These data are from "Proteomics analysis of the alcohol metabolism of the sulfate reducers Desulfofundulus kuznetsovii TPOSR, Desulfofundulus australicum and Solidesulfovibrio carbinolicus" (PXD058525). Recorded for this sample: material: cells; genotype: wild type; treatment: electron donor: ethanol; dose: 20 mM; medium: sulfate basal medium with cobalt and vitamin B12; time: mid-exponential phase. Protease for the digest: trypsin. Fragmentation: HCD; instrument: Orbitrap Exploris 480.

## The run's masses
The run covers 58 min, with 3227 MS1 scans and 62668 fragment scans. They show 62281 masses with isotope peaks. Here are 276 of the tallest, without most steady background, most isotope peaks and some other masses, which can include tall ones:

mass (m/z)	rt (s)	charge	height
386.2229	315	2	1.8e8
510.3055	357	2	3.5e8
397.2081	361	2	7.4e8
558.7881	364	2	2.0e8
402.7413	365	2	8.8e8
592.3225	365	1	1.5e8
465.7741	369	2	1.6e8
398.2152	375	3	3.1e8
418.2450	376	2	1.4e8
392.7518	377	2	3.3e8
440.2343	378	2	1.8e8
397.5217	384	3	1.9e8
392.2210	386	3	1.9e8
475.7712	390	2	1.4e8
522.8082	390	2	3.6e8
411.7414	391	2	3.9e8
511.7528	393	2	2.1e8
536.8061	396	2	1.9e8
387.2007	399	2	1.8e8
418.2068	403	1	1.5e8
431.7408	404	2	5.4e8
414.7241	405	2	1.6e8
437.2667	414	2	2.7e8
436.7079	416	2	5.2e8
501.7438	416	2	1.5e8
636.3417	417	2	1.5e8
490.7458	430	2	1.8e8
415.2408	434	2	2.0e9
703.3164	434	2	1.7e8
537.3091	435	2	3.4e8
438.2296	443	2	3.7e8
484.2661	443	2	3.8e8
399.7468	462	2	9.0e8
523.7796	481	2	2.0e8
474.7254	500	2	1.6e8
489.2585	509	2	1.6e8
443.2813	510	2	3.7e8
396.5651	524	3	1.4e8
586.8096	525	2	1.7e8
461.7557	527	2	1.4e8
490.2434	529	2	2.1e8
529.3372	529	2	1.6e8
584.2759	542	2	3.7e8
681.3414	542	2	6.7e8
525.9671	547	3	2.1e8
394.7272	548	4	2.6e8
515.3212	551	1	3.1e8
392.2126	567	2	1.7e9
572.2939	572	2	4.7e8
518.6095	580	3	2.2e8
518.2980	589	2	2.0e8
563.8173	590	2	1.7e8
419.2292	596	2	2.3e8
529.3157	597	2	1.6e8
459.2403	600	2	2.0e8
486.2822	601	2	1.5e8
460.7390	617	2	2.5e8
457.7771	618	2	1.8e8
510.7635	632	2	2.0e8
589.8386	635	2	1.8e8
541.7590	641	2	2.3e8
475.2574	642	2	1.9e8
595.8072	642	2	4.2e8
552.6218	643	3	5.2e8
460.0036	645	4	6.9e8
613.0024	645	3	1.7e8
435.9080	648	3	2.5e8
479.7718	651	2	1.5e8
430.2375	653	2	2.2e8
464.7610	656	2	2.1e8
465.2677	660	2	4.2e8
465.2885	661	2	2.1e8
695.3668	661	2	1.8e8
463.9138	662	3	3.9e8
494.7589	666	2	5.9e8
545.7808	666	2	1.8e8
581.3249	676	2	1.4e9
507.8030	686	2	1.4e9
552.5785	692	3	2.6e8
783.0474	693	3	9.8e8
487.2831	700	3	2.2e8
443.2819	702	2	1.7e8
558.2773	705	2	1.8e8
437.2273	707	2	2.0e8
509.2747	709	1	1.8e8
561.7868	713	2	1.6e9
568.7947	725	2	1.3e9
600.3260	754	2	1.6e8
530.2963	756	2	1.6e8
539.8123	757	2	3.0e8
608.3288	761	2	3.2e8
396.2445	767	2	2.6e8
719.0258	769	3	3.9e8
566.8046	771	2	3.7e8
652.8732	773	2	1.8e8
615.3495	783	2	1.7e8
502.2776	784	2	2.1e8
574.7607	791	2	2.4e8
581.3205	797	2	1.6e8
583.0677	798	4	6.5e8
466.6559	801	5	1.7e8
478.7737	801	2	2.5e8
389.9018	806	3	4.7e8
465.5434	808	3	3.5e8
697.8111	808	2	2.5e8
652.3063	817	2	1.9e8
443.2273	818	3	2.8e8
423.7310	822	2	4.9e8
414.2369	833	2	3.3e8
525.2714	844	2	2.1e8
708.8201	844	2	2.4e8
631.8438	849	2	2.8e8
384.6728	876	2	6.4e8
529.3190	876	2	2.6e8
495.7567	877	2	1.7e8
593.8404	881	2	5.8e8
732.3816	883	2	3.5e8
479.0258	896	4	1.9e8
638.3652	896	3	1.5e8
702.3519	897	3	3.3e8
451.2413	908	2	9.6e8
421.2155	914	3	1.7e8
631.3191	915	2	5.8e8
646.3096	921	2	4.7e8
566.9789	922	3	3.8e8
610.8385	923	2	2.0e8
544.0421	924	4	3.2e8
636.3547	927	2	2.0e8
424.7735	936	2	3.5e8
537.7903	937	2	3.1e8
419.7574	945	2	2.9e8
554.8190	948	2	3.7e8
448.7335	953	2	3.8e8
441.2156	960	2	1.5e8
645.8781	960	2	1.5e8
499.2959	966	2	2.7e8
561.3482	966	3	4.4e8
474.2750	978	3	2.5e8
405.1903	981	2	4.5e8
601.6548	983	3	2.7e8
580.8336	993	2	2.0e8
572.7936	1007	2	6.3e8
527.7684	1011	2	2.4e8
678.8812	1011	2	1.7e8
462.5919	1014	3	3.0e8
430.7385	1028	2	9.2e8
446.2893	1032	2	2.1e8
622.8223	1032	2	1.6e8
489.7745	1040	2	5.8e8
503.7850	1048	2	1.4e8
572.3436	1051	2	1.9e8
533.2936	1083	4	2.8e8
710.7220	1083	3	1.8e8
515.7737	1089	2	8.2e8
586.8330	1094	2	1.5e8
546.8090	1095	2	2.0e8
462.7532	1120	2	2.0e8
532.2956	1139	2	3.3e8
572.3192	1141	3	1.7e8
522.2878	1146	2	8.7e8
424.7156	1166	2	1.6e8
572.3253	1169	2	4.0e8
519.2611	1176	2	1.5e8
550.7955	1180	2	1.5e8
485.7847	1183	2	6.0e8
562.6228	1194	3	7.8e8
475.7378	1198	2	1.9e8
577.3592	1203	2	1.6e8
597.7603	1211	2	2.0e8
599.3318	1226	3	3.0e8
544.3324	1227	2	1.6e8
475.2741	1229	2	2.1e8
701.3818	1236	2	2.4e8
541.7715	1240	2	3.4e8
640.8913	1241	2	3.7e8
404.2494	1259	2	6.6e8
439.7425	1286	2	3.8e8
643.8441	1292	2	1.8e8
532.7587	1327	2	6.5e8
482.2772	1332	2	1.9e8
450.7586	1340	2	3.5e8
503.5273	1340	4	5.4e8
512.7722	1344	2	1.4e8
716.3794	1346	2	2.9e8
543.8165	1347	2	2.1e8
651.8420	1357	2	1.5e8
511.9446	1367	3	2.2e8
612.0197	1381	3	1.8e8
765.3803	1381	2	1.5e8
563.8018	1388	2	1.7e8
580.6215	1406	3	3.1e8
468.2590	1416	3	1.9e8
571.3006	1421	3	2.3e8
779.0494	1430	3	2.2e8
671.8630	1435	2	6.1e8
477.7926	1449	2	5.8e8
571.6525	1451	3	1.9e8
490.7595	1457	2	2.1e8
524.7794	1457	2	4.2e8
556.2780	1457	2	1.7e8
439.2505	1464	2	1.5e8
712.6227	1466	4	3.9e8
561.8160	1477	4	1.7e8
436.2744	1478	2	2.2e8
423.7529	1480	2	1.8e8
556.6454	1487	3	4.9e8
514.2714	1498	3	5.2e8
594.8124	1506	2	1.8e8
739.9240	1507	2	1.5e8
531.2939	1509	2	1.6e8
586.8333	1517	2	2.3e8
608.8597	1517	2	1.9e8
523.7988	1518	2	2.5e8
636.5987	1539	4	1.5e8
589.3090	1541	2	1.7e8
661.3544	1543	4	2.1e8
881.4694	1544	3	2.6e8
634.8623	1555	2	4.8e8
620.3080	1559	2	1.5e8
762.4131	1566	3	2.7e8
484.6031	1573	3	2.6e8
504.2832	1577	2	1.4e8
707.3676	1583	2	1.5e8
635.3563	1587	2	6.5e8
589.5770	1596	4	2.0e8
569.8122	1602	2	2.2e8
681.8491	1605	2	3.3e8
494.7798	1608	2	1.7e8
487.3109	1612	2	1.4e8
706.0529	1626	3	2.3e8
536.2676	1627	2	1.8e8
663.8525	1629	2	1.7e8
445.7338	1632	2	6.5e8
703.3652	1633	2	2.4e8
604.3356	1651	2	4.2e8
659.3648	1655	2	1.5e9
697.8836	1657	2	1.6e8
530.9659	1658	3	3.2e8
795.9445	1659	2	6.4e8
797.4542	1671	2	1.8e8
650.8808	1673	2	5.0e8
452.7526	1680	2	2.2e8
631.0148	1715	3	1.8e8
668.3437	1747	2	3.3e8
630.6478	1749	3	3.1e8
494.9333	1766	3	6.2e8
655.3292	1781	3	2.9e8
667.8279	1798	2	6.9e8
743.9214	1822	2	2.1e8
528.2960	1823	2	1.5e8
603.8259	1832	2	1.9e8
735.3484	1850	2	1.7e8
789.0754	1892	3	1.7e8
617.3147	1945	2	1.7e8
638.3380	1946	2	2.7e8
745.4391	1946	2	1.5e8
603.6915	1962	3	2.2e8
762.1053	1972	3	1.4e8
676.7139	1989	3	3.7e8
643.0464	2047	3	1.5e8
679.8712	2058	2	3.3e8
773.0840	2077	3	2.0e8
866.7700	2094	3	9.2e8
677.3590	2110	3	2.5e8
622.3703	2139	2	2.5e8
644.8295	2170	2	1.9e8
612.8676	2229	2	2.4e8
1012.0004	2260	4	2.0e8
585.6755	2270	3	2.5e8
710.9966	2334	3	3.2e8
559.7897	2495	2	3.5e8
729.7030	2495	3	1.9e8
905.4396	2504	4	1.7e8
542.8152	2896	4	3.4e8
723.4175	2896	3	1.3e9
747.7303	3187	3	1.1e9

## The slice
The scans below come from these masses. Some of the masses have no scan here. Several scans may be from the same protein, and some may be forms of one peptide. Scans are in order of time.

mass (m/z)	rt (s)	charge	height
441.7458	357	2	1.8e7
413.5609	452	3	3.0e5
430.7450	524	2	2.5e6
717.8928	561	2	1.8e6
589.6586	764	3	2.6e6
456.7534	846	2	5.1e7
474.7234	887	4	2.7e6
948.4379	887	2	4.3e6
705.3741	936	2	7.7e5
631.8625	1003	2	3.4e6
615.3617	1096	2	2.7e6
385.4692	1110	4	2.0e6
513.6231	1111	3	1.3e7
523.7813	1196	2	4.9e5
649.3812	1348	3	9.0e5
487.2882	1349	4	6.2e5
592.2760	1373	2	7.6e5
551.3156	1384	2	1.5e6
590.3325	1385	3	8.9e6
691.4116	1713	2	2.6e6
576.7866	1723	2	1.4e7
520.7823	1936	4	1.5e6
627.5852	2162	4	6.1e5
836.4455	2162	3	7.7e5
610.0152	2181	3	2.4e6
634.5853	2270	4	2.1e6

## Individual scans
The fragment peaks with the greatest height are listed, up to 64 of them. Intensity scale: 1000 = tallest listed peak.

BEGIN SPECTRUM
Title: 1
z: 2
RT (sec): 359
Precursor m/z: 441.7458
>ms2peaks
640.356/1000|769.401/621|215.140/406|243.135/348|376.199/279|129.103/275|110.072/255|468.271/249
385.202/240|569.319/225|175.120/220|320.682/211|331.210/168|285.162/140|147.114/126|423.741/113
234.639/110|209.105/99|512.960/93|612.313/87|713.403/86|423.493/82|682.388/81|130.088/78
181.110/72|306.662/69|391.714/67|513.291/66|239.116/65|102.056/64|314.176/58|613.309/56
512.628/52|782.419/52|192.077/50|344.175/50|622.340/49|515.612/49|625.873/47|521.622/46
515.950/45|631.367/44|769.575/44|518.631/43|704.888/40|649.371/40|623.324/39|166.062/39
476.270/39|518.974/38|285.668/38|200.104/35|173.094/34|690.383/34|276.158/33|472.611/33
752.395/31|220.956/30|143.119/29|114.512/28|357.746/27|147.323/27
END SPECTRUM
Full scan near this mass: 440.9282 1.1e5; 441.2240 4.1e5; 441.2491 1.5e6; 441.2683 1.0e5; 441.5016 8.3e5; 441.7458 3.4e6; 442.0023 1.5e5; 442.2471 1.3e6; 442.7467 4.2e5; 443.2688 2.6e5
Rank 1: IEATHGVR
Reliability: 99%
Interpreted peaks: imm(E) at 102.056 | imm(H) at 110.072 | internal AT at 173.094 | y1 at 175.120 | a2 at 215.140 | y4^2 at 234.639 | internal TH at 239.116 | b2 at 243.135 | y5-H2O^2 at 276.158 | y5^2 at 285.162 | b3 at 314.176 | y6^2 at 320.682 | y3 at 331.210 | y7-H2O^2 at 376.199 | y7^2 at 385.202 | y4 at 468.271 | y5 at 569.319 | y6-H2O at 622.340 | y6-NH3 at 623.324 | y6 at 640.356 | y7 at 769.401

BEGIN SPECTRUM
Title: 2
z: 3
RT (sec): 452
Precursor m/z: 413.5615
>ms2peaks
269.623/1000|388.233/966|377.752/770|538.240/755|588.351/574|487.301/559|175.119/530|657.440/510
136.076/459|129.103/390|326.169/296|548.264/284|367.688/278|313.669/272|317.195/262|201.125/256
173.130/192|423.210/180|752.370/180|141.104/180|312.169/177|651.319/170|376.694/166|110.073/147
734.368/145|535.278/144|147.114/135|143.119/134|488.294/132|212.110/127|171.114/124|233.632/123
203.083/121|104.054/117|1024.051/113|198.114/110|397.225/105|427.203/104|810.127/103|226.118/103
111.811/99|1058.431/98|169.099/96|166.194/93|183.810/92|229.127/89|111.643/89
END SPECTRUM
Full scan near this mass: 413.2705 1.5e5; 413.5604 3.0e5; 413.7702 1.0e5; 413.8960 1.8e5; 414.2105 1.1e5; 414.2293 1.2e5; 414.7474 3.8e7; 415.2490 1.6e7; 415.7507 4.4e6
Rank 1: REHDLTVAAAR
Reliability: 99%
Interpreted peaks: imm(H) at 110.073 | internal VA-CO at 143.119 | internal VA at 171.114 | internal TV-CO at 173.130 | y1 at 175.119 | internal TV at 201.125 | b3^2 at 212.110 | y2-NH3 at 229.127 | b4^2 at 269.623 | y3 at 317.195 | b5^2 at 326.169 | b6-H2O^2 at 367.688 | b6^2 at 376.694 | y4 at 388.233 | b3 at 423.210 | y5 at 487.301 | b4 at 538.240 | y6 at 588.351 | b5 at 651.319 | b6-H2O at 734.368 | b6 at 752.370

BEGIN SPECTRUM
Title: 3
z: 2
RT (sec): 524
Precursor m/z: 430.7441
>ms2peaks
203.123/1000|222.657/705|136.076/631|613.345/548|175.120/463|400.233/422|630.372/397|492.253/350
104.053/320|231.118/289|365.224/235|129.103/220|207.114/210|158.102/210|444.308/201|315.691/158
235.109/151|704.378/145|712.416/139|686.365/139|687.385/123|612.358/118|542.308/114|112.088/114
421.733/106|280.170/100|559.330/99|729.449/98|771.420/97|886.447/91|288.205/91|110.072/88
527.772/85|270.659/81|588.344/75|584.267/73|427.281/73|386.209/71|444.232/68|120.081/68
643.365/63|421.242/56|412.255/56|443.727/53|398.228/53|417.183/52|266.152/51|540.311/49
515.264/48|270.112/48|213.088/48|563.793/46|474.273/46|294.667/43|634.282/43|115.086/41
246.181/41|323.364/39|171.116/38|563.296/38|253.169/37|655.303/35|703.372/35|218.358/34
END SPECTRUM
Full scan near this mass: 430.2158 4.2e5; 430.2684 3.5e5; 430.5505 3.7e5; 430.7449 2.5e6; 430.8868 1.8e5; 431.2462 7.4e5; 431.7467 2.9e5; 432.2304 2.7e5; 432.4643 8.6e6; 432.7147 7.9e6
Rank 1: MVADIRR
Reliability: 80%
Interpreted peaks: imm(M) at 104.053 | imm(R-NH3) at 112.088 | internal VA at 171.116 | y1 at 175.120 | a2 at 203.123 | b2 at 231.118 | y4^2 at 280.170 | y5^2 at 315.691 | y6^2 at 365.224 | b4 at 417.183 | parent-H2O^2 at 421.733 | y3-NH3 at 427.281 | y3 at 444.308 | y4-NH3 at 542.308 | y4 at 559.330 | y5-H2O at 612.358 | y5-NH3 at 613.345 | y5 at 630.372 | b6 at 686.365 | y6-NH3 at 712.416 | y6 at 729.449
Apparently also in the isolation window: YAAPDGAKDPAGR, 3+, precursor 430.22. Ions: b2 at 235.109 | y4 at 400.233 | y5 at 515.264 | y8 at 771.420 | y9 at 886.447

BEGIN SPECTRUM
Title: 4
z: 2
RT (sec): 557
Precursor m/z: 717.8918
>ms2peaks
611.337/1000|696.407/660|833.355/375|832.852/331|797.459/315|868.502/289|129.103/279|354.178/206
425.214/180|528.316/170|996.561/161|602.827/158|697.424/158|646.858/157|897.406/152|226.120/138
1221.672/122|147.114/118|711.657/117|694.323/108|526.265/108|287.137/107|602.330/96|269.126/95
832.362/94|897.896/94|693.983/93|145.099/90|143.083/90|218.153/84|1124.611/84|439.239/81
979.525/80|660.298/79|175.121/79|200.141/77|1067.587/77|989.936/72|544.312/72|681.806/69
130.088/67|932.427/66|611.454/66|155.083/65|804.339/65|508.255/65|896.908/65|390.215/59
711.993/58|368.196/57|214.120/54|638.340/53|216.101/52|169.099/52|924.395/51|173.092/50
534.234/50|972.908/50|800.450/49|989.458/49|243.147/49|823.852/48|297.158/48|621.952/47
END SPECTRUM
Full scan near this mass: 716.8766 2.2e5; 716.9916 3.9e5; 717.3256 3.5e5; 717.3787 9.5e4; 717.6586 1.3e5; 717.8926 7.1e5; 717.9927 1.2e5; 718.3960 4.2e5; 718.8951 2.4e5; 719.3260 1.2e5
Rank 1: AAAPGAQATPAPAAAAK
Reliability: 99%
Interpreted peaks: y1-H2O at 129.103 | y1-NH3 at 130.088 | b2 at 143.083 | internal AT-CO at 145.099 | y1 at 147.114 | internal PG at 155.083 | internal AP at 169.099 | internal AT at 173.092 | y2-H2O at 200.141 | b3 at 214.120 | y2 at 218.153 | internal APG at 226.120 | internal AAPG at 297.158 | internal PGAQ at 354.178 | b5 at 368.196 | internal PGAQA at 425.214 | b6 at 439.239 | internal PGAQAT at 526.265 | y6 at 528.316 | y14-H2O^2 at 602.330 | y14-NH3^2 at 602.827 | y14^2 at 611.337 | y15-NH3^2 at 638.340 | y15^2 at 646.858 | y8 at 696.407 | y9 at 797.459 | y10 at 868.502 | y11-NH3 at 979.525 | y11 at 996.561 | y12 at 1067.587 | y13 at 1124.611 | y14 at 1221.672

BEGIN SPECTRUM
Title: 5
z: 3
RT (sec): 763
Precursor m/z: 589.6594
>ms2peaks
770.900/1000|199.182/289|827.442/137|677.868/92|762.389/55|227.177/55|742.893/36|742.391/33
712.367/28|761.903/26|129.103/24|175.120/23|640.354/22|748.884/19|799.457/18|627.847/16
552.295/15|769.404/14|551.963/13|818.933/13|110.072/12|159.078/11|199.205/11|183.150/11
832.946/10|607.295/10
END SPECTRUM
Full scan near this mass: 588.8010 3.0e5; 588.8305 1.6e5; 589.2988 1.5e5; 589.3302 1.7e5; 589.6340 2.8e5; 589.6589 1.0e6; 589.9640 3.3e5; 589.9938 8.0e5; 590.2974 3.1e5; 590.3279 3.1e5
Against scan 1, this peptide measures about 884.48 Da heavier. Shared peaks include that scan's y1, y6 and y7. Shifted by that mass, divided by the ion's charge: scan 1's y7^2 to 827.442 (y15^2 here).
Rank 1: LIGETNTRIEATHGVR
Reliability: 90%
Interpreted peaks: imm(H) at 110.072 | y1 at 175.120 | a2 at 199.182 | b2 at 227.177 | y15^3 at 551.963 | y5-NH3 at 552.295 | y6 at 640.354 | y12^2 at 677.868 | y13^2 at 742.391 | y13^2 13C at 742.893 | y14-NH3^2 at 762.389 | y7 at 769.404 | y14^2 at 770.900 | y15-NH3^2 at 818.933 | y15^2 at 827.442

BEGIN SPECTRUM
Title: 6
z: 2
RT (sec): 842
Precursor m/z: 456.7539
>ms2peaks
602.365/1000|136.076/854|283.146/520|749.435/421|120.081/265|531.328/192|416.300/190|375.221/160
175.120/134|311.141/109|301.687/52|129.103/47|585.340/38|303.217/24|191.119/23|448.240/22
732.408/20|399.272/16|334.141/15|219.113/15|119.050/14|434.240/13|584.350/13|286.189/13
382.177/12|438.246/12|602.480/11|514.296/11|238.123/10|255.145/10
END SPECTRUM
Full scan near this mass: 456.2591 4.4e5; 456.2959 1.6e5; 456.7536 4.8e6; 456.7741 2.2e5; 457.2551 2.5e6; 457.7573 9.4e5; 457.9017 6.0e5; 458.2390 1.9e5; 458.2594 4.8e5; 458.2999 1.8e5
Rank 1: YFADLKR
Reliability: 99%
Interpreted peaks: imm(F) at 120.081 | imm(Y) at 136.076 | y1 at 175.120 | internal FA-CO at 191.119 | internal FA at 219.113 | a2 at 283.146 | y2-NH3 at 286.189 | y5^2 at 301.687 | y2 at 303.217 | b2 at 311.141 | internal FAD at 334.141 | y6^2 at 375.221 | b3 at 382.177 | y3-NH3 at 399.272 | y3 at 416.300 | parent-NH3^2 at 448.240 | y4-NH3 at 514.296 | y4 at 531.328 | y5-H2O at 584.350 | y5-NH3 at 585.340 | y5 at 602.365 | y6-NH3 at 732.408 | y6 at 749.435

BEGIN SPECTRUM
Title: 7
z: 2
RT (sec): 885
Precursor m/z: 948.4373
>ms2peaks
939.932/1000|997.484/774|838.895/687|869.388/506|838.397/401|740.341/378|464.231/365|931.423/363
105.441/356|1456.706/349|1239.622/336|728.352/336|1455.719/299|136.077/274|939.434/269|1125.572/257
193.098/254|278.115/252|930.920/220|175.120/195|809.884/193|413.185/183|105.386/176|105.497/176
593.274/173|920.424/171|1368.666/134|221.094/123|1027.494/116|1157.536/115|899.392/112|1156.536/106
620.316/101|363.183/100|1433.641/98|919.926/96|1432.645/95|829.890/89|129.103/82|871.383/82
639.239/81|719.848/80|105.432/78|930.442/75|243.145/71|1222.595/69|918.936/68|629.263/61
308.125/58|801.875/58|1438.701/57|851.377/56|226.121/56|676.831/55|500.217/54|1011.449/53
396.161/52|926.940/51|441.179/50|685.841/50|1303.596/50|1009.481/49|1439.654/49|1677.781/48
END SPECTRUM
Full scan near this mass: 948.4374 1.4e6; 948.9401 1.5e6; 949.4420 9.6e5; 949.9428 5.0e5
Rank 1: GYGYSENKKEFETGMR
Reliability: 99%
Interpreted peaks: imm(Y) at 136.077 | y1 at 175.120 | a2 at 193.098 | b2 at 221.094 | internal NK at 243.145 | b3 at 278.115 | internal GYS at 308.125 | y3 at 363.183 | a4 at 413.185 | b4 at 441.179 | y4 at 464.231 | y5 at 593.274 | y10^2 at 620.316 | b6-H2O at 639.239 | y12^2 at 728.352 | y6 at 740.341 | y13^2 at 809.884 | y14-NH3^2 at 829.890 | y14^2 at 838.397 | y14^2 13C at 838.895 | y7-H2O at 851.377 | y7 at 869.388 | b8 at 899.392 | y15^2 at 919.926 | y15^2 13C at 920.424 | parent-H2O^2 at 939.434 | parent-NH3^2 at 939.932 | y8 at 997.484 | b9-H2O at 1009.481 | b9 at 1027.494 | y9 at 1125.572 | b10 at 1156.536 | b10 13C at 1157.536 | y10-NH3 at 1222.595 | y10 at 1239.622 | b11 at 1303.596 | y11 at 1368.666 | b12 at 1432.645 | b12 13C at 1433.641

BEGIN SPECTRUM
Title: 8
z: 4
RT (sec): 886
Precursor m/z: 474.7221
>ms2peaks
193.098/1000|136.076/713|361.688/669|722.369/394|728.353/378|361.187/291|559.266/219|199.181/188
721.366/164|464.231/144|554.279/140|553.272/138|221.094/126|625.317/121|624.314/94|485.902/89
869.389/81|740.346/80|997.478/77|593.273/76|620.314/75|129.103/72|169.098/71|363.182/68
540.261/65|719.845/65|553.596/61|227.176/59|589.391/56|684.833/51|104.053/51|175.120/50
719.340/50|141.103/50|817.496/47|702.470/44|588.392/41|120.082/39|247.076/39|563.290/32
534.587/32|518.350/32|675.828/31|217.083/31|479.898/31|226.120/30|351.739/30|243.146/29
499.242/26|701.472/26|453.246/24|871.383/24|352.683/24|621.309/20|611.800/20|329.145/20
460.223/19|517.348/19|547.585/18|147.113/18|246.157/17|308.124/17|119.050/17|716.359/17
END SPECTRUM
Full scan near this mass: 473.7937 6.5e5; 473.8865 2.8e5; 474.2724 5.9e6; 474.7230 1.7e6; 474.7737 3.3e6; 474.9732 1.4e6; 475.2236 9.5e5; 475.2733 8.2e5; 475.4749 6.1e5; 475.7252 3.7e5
The same neutral mass as scan 7, in a different charge state and at about the same time. Shared peaks include that scan's y3, y4, y5, y6, y7, y8, y10^2 and y12^2.
Rank 1: GYGYSENKKEFETGMR
Reliability: 99%
Interpreted peaks: imm(M) at 104.053 | imm(F) at 120.082 | imm(Y) at 136.076 | y1 at 175.120 | a2 at 193.098 | internal SE at 217.083 | b2 at 221.094 | internal NK at 243.146 | internal GYS at 308.124 | y3 at 363.182 | y4 at 464.231 | y12^3 at 485.902 | y8^2 at 499.242 | y13^3 at 540.261 | y9-H2O^2 at 554.279 | y14^3 at 559.266 | y9^2 at 563.290 | y5 at 593.273 | y10-NH3^2 at 611.800 | y10^2 at 620.314 | y11-H2O^2 at 675.828 | y11^2 at 684.833 | y12-H2O^2 at 719.340 | y12-NH3^2 at 719.845 | y12^2 at 728.353 | y6 at 740.346 | y7 at 869.389 | y8 at 997.478

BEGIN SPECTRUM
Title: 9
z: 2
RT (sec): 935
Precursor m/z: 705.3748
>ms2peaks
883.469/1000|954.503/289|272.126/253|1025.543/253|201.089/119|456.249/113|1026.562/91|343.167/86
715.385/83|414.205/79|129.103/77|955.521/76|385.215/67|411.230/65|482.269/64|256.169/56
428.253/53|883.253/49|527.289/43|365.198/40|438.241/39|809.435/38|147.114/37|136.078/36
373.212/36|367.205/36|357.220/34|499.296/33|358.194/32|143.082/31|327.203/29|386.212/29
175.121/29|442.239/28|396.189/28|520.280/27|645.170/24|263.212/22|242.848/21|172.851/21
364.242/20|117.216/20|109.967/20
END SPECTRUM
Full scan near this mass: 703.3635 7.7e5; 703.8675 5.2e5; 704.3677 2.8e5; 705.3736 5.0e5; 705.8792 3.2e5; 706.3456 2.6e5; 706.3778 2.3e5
Rank 1: AEALAAPAPAAAETR
Reliability: 99%
Interpreted peaks: internal AA at 143.082 | y1 at 175.121 | b2 at 201.089 | internal ALA at 256.169 | b3 at 272.126 | internal ALAA at 327.203 | internal AAAE at 343.167 | y7^2 at 358.194 | b4-H2O at 367.205 | b4 at 385.215 | a5 at 428.253 | b5-H2O at 438.241 | y9^2 at 442.239 | b5 at 456.249 | b6 at 527.289 | y7 at 715.385 | y9 at 883.469 | y10 at 954.503 | y11 at 1025.543

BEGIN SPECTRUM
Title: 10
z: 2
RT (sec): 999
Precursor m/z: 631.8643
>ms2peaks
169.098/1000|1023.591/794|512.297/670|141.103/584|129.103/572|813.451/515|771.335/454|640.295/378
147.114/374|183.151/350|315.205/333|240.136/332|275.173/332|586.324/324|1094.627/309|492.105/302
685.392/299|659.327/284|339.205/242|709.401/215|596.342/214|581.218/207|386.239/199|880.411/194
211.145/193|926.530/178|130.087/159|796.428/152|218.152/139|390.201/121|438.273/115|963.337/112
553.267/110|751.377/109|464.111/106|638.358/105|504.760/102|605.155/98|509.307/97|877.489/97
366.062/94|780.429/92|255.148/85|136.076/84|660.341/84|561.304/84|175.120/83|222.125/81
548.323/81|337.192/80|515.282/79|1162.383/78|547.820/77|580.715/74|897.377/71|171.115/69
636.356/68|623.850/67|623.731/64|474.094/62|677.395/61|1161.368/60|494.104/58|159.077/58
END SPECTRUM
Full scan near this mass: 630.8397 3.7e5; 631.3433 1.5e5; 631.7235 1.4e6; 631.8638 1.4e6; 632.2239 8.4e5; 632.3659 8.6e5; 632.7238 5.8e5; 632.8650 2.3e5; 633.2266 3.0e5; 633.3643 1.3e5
Rank 1: APAPIQVAEAPAK
Reliability: 99%
Interpreted peaks: y1-H2O at 129.103 | y1-NH3 at 130.087 | a2 at 141.103 | y1 at 147.114 | b2 at 169.098 | internal VA at 171.115 | internal PI-CO at 183.151 | internal PI at 211.145 | y2 at 218.152 | b3-H2O at 222.125 | b3 at 240.136 | y3 at 315.205 | b4 at 337.192 | internal PIQ at 339.205 | y4 at 386.239 | internal PIQV at 438.273 | y10^2 at 512.297 | y5 at 515.282 | y11^2 at 547.820 | y11^2 13C at 548.323 | b6-NH3 at 561.304 | y6 at 586.324 | y12^2 at 596.342 | internal PIQVAE at 638.358 | b7 at 677.395 | y7 at 685.392 | y8-NH3 at 796.428 | y8 at 813.451 | b9 at 877.489 | y9 at 926.530 | y10 at 1023.591 | y11 at 1094.627

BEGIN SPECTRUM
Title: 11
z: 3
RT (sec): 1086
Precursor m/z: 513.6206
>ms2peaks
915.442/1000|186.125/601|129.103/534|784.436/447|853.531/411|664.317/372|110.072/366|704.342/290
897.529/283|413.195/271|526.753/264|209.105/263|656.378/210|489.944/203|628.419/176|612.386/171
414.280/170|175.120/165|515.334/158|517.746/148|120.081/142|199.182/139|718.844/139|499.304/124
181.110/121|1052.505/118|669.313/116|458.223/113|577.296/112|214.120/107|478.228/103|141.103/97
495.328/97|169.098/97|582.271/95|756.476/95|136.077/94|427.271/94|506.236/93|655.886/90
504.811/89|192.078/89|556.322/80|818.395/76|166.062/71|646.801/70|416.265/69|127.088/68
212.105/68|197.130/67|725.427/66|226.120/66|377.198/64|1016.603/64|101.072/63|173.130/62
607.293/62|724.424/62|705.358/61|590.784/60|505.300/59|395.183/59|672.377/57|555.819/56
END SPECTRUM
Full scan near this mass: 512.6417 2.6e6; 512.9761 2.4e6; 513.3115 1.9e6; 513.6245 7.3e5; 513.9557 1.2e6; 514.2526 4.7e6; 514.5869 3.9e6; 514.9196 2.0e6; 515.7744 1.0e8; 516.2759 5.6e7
Rank 1: AHADKYPQLVQLR
Reliability: 99%
Interpreted peaks: imm(Q) at 101.072 | imm(H) at 110.072 | imm(Y) at 136.077 | y1 at 175.120 | a2 at 181.110 | b2 at 209.105 | y3 at 416.265 | y7^2 at 427.271 | y12^3 at 489.944 | b5-NH3 at 506.236 | y4 at 515.334 | y5 at 628.419 | b6-NH3 at 669.313 | y6 at 756.476 | y7 at 853.531 | y8 at 1016.603
Apparently also in the isolation window: NVFQHPNPTEAMR, 3+, precursor 514.25. Ions: b2 at 214.120 | y3 at 377.198 | y5 at 607.293 | y6 at 704.342 | y7 at 818.395 | y8 at 915.442 | y9 at 1052.505

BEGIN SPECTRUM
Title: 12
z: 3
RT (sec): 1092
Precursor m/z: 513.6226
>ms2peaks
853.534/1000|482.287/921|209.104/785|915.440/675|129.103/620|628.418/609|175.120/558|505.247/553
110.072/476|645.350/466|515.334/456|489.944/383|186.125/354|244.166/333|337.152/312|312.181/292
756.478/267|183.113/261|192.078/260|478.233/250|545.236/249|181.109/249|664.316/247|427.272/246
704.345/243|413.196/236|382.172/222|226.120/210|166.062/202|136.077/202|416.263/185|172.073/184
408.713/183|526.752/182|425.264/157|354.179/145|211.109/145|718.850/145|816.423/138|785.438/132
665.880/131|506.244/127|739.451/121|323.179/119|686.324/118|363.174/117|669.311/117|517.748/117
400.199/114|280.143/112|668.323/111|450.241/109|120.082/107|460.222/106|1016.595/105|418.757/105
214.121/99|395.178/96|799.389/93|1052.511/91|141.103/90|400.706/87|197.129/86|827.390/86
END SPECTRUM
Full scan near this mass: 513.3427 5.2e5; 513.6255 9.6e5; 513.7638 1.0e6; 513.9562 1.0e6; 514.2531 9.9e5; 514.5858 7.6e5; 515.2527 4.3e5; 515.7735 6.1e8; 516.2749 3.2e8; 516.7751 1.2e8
Same precursor as scan 11 and at about the same time. Shared peaks include that scan's y3, y4, y5, y6, y7, y7^2, y8 and y12^3.
Rank 1: AHADKYPQLVQLR
Reliability: 99%
Interpreted peaks: imm(H) at 110.072 | imm(Y) at 136.077 | y1 at 175.120 | a2 at 181.109 | b2 at 209.104 | internal PQ at 226.120 | b3 at 280.143 | y3 at 416.263 | y7-NH3^2 at 418.757 | y7^2 at 427.272 | internal ADKY at 478.233 | y12^3 at 489.944 | b5-H2O at 505.247 | b5-NH3 at 506.244 | y4 at 515.334 | y5 at 628.418 | y11^2 at 665.880 | b6-H2O at 668.323 | b6-NH3 at 669.311 | b6 at 686.324 | y6-NH3 at 739.451 | y6 at 756.478 | y7 at 853.534 | y8 at 1016.595

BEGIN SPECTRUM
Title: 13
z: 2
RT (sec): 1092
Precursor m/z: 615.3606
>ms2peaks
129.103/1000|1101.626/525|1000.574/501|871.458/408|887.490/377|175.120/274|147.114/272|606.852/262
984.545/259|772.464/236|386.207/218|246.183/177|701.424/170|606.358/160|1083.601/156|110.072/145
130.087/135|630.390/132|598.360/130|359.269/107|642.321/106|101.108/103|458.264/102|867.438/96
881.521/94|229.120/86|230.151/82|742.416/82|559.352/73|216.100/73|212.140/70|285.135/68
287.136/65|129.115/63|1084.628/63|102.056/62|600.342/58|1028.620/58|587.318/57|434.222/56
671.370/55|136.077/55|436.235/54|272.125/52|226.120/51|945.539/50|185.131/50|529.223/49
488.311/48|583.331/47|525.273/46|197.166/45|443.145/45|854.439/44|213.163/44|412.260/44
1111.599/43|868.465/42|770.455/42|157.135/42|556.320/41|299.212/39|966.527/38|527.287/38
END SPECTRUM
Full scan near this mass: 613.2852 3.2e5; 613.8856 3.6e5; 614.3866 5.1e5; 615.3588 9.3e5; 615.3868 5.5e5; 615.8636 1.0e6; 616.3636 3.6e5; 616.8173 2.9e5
Rank 1: KTLDAAAAEIVK
Reliability: 99%
Interpreted peaks: a1 at 101.108 | imm(E) at 102.056 | y1-H2O at 129.103 | y1-NH3 at 130.087 | y1 at 147.114 | b2-H2O at 212.140 | internal IV at 213.163 | internal LD at 229.120 | b2 at 230.151 | y2 at 246.183 | internal AAE at 272.125 | y3 at 359.269 | b9^2 at 436.235 | b4 at 458.264 | y4 at 488.311 | y5 at 559.352 | b6 at 600.342 | parent-H2O^2 at 606.358 | parent-NH3^2 at 606.852 | y6 at 630.390 | b7 at 671.370 | y7 at 701.424 | b8 at 742.416 | y8 at 772.464 | b9-NH3 at 854.439 | b9 at 871.458 | y9 at 887.490 | b10-H2O at 966.527 | b10 at 984.545 | y10 at 1000.574 | b11 at 1083.601 | y11 at 1101.626

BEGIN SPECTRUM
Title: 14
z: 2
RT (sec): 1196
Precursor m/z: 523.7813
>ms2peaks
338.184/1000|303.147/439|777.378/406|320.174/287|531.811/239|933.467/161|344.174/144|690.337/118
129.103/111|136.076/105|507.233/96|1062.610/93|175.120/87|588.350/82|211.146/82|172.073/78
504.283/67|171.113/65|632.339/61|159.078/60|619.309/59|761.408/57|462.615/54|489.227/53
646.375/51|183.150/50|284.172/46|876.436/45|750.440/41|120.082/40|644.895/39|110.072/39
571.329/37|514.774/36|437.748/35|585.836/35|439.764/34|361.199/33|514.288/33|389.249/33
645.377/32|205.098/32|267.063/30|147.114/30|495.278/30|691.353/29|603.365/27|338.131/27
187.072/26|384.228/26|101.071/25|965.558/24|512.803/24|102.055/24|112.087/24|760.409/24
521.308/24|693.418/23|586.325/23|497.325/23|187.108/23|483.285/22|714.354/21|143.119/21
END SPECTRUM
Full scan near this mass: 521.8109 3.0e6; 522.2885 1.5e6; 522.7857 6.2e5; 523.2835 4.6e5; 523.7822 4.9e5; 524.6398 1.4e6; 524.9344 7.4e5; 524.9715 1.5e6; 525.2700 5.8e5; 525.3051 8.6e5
Rank 1: LGVSADDLTR
Reliability: 99%
Interpreted peaks: imm(R-NH3) at 112.087 | a2 at 143.119 | b2 at 171.113 | y1 at 175.120 | y3 at 389.249 | y4 at 504.283 | parent-H2O^2 at 514.774 | y5 at 619.309 | y6 at 690.337 | y7 at 777.378 | y8 at 876.436 | y9 at 933.467

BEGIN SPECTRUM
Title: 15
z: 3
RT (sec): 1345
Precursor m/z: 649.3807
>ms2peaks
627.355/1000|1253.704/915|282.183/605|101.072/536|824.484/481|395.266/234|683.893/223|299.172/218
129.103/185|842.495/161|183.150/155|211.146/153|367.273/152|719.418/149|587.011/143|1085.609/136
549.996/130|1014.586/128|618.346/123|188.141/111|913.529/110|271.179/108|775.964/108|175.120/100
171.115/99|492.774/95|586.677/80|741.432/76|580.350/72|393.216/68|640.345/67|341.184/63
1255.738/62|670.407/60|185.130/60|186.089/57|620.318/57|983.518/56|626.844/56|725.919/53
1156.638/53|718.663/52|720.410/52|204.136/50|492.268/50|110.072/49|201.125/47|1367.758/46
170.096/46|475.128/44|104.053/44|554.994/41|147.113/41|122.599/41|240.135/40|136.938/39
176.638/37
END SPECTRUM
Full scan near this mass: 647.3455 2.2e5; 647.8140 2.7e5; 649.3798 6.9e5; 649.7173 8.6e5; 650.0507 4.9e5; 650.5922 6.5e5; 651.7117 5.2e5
Rank 1: IGQPLALPAATATAARPAAGK
Reliability: 99%
Interpreted peaks: imm(Q) at 101.072 | y1-H2O at 129.103 | y1 at 147.113 | b2 at 171.115 | internal PL-CO at 183.150 | internal LA at 185.130 | internal GQ at 186.089 | y2 at 204.136 | internal PL at 211.146 | internal PAA at 240.135 | a3 at 271.179 | internal PLA at 282.183 | b3 at 299.172 | internal PAAT at 341.184 | internal PLAL at 395.266 | y18^3 at 549.996 | b6 at 580.350 | y14-H2O^2 at 618.346 | y14^2 at 627.355 | y7 at 670.407 | y15^2 at 683.893 | y16^2 at 719.418 | y8 at 741.432 | y17^2 at 775.964 | y18^2 at 824.484 | y9 at 842.495 | y10 at 913.529 | y11 at 1014.586 | y12 at 1085.609 | y13 at 1156.638 | y14 at 1253.704

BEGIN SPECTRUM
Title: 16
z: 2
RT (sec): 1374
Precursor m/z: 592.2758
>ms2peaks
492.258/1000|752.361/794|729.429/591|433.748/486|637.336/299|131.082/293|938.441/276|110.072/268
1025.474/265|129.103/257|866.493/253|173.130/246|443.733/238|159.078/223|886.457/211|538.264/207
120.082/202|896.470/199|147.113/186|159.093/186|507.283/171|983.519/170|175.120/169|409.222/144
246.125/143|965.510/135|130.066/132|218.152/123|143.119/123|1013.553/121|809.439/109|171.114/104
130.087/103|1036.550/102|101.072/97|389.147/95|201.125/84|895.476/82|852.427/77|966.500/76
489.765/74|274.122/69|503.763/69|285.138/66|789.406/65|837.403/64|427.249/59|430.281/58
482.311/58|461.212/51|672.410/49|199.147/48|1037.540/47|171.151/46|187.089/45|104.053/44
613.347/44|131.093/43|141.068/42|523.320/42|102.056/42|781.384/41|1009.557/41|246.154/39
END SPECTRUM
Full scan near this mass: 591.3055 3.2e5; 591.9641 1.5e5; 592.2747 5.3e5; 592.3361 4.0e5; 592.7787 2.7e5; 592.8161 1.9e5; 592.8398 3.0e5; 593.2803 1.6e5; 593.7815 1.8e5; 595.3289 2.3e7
Rank 1: SASWDVEYAR
Reliability: 99%
Interpreted peaks: imm(E) at 102.056 | a2 at 131.082 | b2-H2O at 141.068 | b2 at 159.078 | imm(W) at 159.093 | y1 at 175.120 | y2 at 246.154 | internal SWD at 389.147 | y3 at 409.222 | y7-NH3^2 at 461.212 | y4 at 538.264 | y5 at 637.336 | y6 at 752.361 | y7 at 938.441 | y8 at 1025.474

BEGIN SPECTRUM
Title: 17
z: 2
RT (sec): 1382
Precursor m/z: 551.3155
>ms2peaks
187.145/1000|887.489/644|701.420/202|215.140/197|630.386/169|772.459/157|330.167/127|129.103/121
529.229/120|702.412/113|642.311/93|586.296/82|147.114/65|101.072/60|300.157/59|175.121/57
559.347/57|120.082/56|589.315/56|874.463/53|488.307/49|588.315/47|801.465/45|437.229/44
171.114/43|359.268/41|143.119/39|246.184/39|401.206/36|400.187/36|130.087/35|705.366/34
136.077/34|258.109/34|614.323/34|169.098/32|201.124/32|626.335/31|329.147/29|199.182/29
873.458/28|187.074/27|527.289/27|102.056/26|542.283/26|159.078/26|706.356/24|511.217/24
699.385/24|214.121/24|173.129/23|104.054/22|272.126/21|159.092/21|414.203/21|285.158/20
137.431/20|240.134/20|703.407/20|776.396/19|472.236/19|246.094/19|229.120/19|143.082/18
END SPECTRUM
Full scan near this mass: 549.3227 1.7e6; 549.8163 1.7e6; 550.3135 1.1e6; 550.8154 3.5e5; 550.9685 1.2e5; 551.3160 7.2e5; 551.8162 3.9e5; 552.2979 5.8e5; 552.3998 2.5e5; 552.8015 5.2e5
Compared with scan 13, the neutral mass is about 128.09 Da lighter. Shared peaks include that scan's y2, y3, y4, y5, y6, y7, y8 and y9. Moved by the same mass: scan 13's b4 to 330.167 (b3 here), b8 to 614.323 (b7 here).
Rank 1: TLDAAAAEIVK
Reliability: 99%
Interpreted peaks: imm(E) at 102.056 | y1-H2O at 129.103 | y1-NH3 at 130.087 | internal AA at 143.082 | y1 at 147.114 | internal DA-CO at 159.078 | internal DA at 187.074 | a2 at 187.145 | internal LD-CO at 201.124 | internal AAA at 214.121 | b2 at 215.140 | internal LD at 229.120 | y2 at 246.184 | internal DAA at 258.109 | internal AAE at 272.126 | internal AAAA at 285.158 | internal LDA at 300.157 | internal DAAA at 329.147 | b3 at 330.167 | y3 at 359.268 | b4 at 401.206 | b5 at 472.236 | y4 at 488.307 | y5 at 559.347 | b7 at 614.323 | y6 at 630.386 | y7 at 701.420 | y8 at 772.459 | y9 at 887.489

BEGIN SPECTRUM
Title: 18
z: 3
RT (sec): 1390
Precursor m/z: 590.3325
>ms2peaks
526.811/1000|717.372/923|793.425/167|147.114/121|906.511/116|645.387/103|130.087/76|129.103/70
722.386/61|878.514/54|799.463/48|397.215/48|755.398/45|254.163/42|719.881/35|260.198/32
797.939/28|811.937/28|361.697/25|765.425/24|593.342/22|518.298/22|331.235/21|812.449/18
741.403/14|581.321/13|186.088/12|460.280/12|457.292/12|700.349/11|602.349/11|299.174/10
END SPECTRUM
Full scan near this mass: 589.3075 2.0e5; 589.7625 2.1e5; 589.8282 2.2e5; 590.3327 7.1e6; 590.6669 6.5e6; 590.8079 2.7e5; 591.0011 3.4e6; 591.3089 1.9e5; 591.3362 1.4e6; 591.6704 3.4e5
Rank 1: GQLFRDPRPIEEAIK
Reliability: 98%
Interpreted peaks: y1-H2O at 129.103 | y1-NH3 at 130.087 | y1 at 147.114 | b2 at 186.088 | internal PR at 254.163 | y2 at 260.198 | b3 at 299.174 | y3 at 331.235 | y4 at 460.280 | y9-NH3^2 at 518.298 | y9^2 at 526.811 | internal PRPIE at 593.342 | b5 at 602.349 | b6-NH3 at 700.349 | b6 at 717.372 | b12^2 at 719.881 | internal PRPIEE at 722.386 | b13^2 at 755.398 | y7 at 799.463 | b14^2 at 811.937

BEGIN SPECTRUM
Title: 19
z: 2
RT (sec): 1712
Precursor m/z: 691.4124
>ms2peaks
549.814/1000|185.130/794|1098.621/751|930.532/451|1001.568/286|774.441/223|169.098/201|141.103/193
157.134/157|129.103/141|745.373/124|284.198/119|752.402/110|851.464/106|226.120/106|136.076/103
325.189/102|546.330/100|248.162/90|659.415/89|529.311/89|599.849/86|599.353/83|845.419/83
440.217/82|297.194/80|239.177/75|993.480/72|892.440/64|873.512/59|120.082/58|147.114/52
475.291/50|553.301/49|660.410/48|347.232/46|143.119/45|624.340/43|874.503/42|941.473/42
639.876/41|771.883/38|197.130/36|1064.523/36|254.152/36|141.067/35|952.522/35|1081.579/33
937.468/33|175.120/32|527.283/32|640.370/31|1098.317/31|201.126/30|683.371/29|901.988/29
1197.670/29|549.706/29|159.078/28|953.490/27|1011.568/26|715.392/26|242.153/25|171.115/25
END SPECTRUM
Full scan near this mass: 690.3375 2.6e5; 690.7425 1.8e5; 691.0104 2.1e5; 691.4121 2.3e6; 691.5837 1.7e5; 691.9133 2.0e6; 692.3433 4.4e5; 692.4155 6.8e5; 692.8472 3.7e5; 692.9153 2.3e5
Rank 1: LAVPAGVDLAQVTK
Reliability: 99%
Interpreted peaks: y1-H2O at 129.103 | internal PA-CO at 141.103 | internal AV-CO at 143.119 | y1 at 147.114 | a2 at 157.134 | internal PA at 169.098 | internal AV at 171.115 | b2 at 185.130 | internal VP at 197.130 | internal VT at 201.126 | internal PAG at 226.120 | y2 at 248.162 | b3 at 284.198 | internal VPAG at 325.189 | y3 at 347.232 | internal PAGVD at 440.217 | y4 at 475.291 | y5 at 546.330 | y11^2 at 549.814 | internal PAGVDL at 553.301 | y12^2 at 599.353 | y12^2 13C at 599.849 | y6 at 659.415 | y7 at 774.441 | y8 at 873.512 | y9 at 930.532 | y10 at 1001.568 | y11 at 1098.621

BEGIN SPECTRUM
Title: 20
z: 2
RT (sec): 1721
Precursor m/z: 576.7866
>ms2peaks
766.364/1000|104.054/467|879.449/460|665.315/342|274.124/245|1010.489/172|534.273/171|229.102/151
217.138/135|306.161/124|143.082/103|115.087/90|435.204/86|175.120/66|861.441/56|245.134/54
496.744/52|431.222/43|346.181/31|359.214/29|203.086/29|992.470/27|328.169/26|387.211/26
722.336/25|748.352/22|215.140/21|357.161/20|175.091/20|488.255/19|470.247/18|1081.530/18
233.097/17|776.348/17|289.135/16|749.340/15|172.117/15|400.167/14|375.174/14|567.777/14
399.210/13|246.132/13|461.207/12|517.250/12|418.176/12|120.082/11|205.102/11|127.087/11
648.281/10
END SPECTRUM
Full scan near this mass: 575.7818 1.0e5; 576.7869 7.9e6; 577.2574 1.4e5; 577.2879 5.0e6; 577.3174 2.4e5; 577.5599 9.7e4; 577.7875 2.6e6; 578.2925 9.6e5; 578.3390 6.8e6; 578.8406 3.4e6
Rank 1: AAMLTMVEMR
Reliability: 99%
Interpreted peaks: imm(M) at 104.054 | a2 at 115.087 | b2 at 143.082 | internal AM-CO at 175.091 | y1 at 175.120 | internal AM at 203.086 | internal TM-CO at 205.102 | internal LT at 215.140 | internal ML-CO at 217.138 | internal TM at 233.097 | internal ML at 245.134 | a3 at 246.132 | b3 at 274.124 | y2-NH3 at 289.135 | y2 at 306.161 | internal MLT-H2O at 328.169 | internal MLT at 346.181 | a4 at 359.214 | y6-NH3^2 at 375.174 | b4 at 387.211 | y3-NH3 at 418.176 | y7-H2O^2 at 431.222 | y3 at 435.204 | internal TMVE at 461.207 | b5-H2O at 470.247 | b5 at 488.255 | y8-H2O^2 at 496.744 | y4-NH3 at 517.250 | y4 at 534.273 | parent-H2O^2 at 567.777 | y5 at 665.315 | y6-H2O at 748.352 | y6-NH3 at 749.340 | y6 at 766.364 | y7-H2O at 861.441 | y7 at 879.449 | y8-H2O at 992.470 | y8 at 1010.489 | y9 at 1081.530

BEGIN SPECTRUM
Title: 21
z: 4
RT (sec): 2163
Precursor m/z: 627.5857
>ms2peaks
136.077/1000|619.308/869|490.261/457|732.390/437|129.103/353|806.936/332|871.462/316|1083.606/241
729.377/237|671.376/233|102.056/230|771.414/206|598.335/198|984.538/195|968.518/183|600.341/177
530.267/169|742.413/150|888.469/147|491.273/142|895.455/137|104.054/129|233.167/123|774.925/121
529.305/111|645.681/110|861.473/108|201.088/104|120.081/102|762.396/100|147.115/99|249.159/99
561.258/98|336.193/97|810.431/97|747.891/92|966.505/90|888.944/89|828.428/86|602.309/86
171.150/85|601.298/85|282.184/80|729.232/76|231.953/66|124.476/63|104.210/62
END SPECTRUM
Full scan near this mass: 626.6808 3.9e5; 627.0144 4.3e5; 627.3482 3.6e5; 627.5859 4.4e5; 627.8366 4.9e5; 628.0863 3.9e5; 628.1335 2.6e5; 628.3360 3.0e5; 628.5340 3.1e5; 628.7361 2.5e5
Relative to scan 13, this peptide measures about 1277.61 Da heavier. Shared peaks include scan 13's b6, b7, b8, b9, b10, b11 and y1.
Rank 1: KTLDAAAAEIVKNSEAYLESQQK
Reliability: 99%
Interpreted peaks: imm(E) at 102.056 | y1-H2O at 129.103 | imm(Y) at 136.077 | y1 at 147.115 | internal AE at 201.088 | b7^2 at 336.193 | y4 at 490.261 | b5 at 529.305 | b6 at 600.341 | y5-H2O at 601.298 | y5 at 619.308 | b7 at 671.376 | y6 at 732.390 | b8 at 742.413 | y13^2 at 762.396 | b15^2 at 771.414 | b16^2 at 806.936 | y14-NH3^2 at 810.431 | b9 at 871.462 | b17^2 at 888.469 | y7 at 895.455 | y8 at 966.505 | b10 at 984.538 | b11 at 1083.606

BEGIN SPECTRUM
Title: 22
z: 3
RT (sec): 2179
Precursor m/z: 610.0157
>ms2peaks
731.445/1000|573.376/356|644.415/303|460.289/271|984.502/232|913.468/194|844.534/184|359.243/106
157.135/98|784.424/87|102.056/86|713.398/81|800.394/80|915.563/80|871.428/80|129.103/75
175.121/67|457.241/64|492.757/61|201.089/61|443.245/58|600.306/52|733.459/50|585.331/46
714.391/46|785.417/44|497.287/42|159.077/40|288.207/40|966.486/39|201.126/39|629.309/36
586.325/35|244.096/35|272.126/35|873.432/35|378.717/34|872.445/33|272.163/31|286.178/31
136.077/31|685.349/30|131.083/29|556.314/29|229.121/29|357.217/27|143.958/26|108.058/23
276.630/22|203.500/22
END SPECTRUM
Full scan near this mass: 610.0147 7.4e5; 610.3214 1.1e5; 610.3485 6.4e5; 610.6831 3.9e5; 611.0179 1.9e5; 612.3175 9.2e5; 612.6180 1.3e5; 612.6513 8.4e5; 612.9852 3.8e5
Rank 1: IDKIDGAAEAISAITAIR
Reliability: 99%
Interpreted peaks: imm(E) at 102.056 | internal SA-CO at 131.083 | internal SA at 159.077 | y1 at 175.121 | internal AE at 201.089 | a2 at 201.126 | b2 at 229.121 | internal DGA at 244.096 | internal AAE at 272.126 | internal AIS at 272.163 | internal AIT at 286.178 | y2 at 288.207 | b3 at 357.217 | y3 at 359.243 | b9^2 at 457.241 | y4 at 460.289 | b10^2 at 492.757 | y5 at 573.376 | b5 at 585.331 | y6 at 644.415 | b7 at 713.398 | y7 at 731.445 | b8 at 784.424 | y8 at 844.534 | b9 at 913.468 | y9 at 915.563 | b10-H2O at 966.486 | b10 at 984.502

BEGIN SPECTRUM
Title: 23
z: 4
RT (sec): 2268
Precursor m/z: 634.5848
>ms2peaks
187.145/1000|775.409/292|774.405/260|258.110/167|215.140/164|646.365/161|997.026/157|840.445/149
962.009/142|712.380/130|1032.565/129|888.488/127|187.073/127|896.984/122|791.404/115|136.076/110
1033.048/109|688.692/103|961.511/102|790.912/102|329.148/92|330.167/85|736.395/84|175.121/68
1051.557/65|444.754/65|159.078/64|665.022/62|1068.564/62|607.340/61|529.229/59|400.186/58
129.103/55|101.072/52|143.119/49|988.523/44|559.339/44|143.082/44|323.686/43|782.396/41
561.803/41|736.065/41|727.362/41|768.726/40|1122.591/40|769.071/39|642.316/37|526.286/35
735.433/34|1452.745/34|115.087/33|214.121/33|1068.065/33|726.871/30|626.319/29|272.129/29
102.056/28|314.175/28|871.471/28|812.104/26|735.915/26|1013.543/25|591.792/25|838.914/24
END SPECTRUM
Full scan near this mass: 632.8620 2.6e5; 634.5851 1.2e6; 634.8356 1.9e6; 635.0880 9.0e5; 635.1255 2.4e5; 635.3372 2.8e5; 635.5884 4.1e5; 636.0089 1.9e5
Rank 1: TLDAAAAEIVKNSEAYLESQQKR
Reliability: 99%
Interpreted peaks: imm(Q) at 101.072 | imm(E) at 102.056 | internal AA-CO at 115.087 | imm(Y) at 136.076 | internal AA at 143.082 | internal DA-CO at 159.078 | y1 at 175.121 | internal DA at 187.073 | a2 at 187.145 | internal AAA at 214.121 | b2 at 215.140 | internal DAA at 258.110 | internal AAE at 272.129 | internal AEI at 314.175 | y5^2 at 323.686 | internal DAAA at 329.148 | b3 at 330.167 | y7^2 at 444.754 | y8^2 at 526.286 | y4 at 559.339 | y9^2 at 561.803 | y10^2 at 626.319 | y5 at 646.365 | y17^3 at 665.022 | y18^3 at 688.692 | y19^3 at 712.380 | y12^2 at 726.871 | y20^3 at 736.065 | y20^3 13C at 736.395 | y21^3 at 774.405 | y6 at 775.409 | y13-NH3^2 at 782.396 | y13^2 at 790.912 | y22^3 at 812.104 | y14^2 at 840.445 | y7-NH3 at 871.471 | y7 at 888.488 | y15^2 at 896.984 | y16^2 at 961.511 | y16^2 13C at 962.009 | y17-NH3^2 at 988.523 | y17^2 at 997.026 | y18^2 at 1032.565 | y8 at 1051.557 | y19^2 at 1068.065 | y19^2 13C at 1068.564 | y9 at 1122.591 | y12 at 1452.745

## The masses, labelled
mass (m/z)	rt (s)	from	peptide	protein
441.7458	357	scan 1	IEATHGVR	Chemotaxis protein (A0A4P6HLF4)
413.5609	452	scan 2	REHDLTVAAAR	Potassium transporter KefB (A0A4P6HMW6)
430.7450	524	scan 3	MVADIRR (uncertain)	Potassium transporter KefB (A0A4P6HMW6), if the peptide is right
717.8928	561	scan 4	AAAPGAQATPAPAAAAK	DUF459 domain-containing protein (A0A4P6HIW1)
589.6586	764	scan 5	LIGETNTRIEATHGVR	Chemotaxis protein (A0A4P6HLF4)
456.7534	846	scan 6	YFADLKR	Chemotaxis protein (A0A4P6HLF4)
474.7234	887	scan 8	GYGYSENKKEFETGMR	Chemotaxis protein (A0A4P6HLF4)
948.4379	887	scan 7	GYGYSENKKEFETGMR	Chemotaxis protein (A0A4P6HLF4)
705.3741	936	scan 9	AEALAAPAPAAAETR	DUF459 domain-containing protein (A0A4P6HIW1)
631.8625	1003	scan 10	APAPIQVAEAPAK	DUF459 domain-containing protein (A0A4P6HIW1)
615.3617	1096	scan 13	KTLDAAAAEIVK	Chemotaxis protein (A0A4P6HLF4)
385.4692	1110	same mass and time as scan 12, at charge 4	AHADKYPQLVQLR	Chemotaxis protein (A0A4P6HLF4)
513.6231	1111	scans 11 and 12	AHADKYPQLVQLR	Chemotaxis protein (A0A4P6HLF4)
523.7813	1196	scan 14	LGVSADDLTR	DUF459 domain-containing protein (A0A4P6HIW1)
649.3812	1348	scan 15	IGQPLALPAATATAARPAAGK	DUF459 domain-containing protein (A0A4P6HIW1)
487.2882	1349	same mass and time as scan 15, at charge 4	IGQPLALPAATATAARPAAGK	DUF459 domain-containing protein (A0A4P6HIW1)
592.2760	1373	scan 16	SASWDVEYAR	DUF459 domain-containing protein (A0A4P6HIW1)
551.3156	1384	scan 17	TLDAAAAEIVK	Chemotaxis protein (A0A4P6HLF4)
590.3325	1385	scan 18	GQLFRDPRPIEEAIK	Chemotaxis protein (A0A4P6HLF4)
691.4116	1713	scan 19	LAVPAGVDLAQVTK	DUF459 domain-containing protein (A0A4P6HIW1)
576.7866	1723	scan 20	AAMLTMVEMR	Chemotaxis protein (A0A4P6HLF4)
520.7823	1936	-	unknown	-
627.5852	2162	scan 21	KTLDAAAAEIVKNSEAYLESQQK	Chemotaxis protein (A0A4P6HLF4)
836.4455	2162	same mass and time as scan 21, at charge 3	KTLDAAAAEIVKNSEAYLESQQK	Chemotaxis protein (A0A4P6HLF4)
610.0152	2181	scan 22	IDKIDGAAEAISAITAIR	Chemotaxis protein (A0A4P6HLF4)
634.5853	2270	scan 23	TLDAAAAEIVKNSEAYLESQQKR	Chemotaxis protein (A0A4P6HLF4)

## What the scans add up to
- Scans 1, 5, 6, 7, 8, 11, 12, 13, 17, 18, 20, 21, 22 and 23: 12 peptides of Chemotaxis protein (C3Y92_12585, A0A4P6HLF4, Solidesulfovibrio carbinolicus). These scans cover residues 59-91, 98-110, 126-165, 183-200 and 206-220 of its 677 residues.
- Scans 4, 9, 10, 14, 15, 16 and 19: 7 peptides of DUF459 domain-containing protein (C3Y92_03545, A0A4P6HIW1, Solidesulfovibrio carbinolicus). These scans cover residues 151-160, 353-382, 445-458, 509-529, 554-563 and 587-601 of its 817 residues.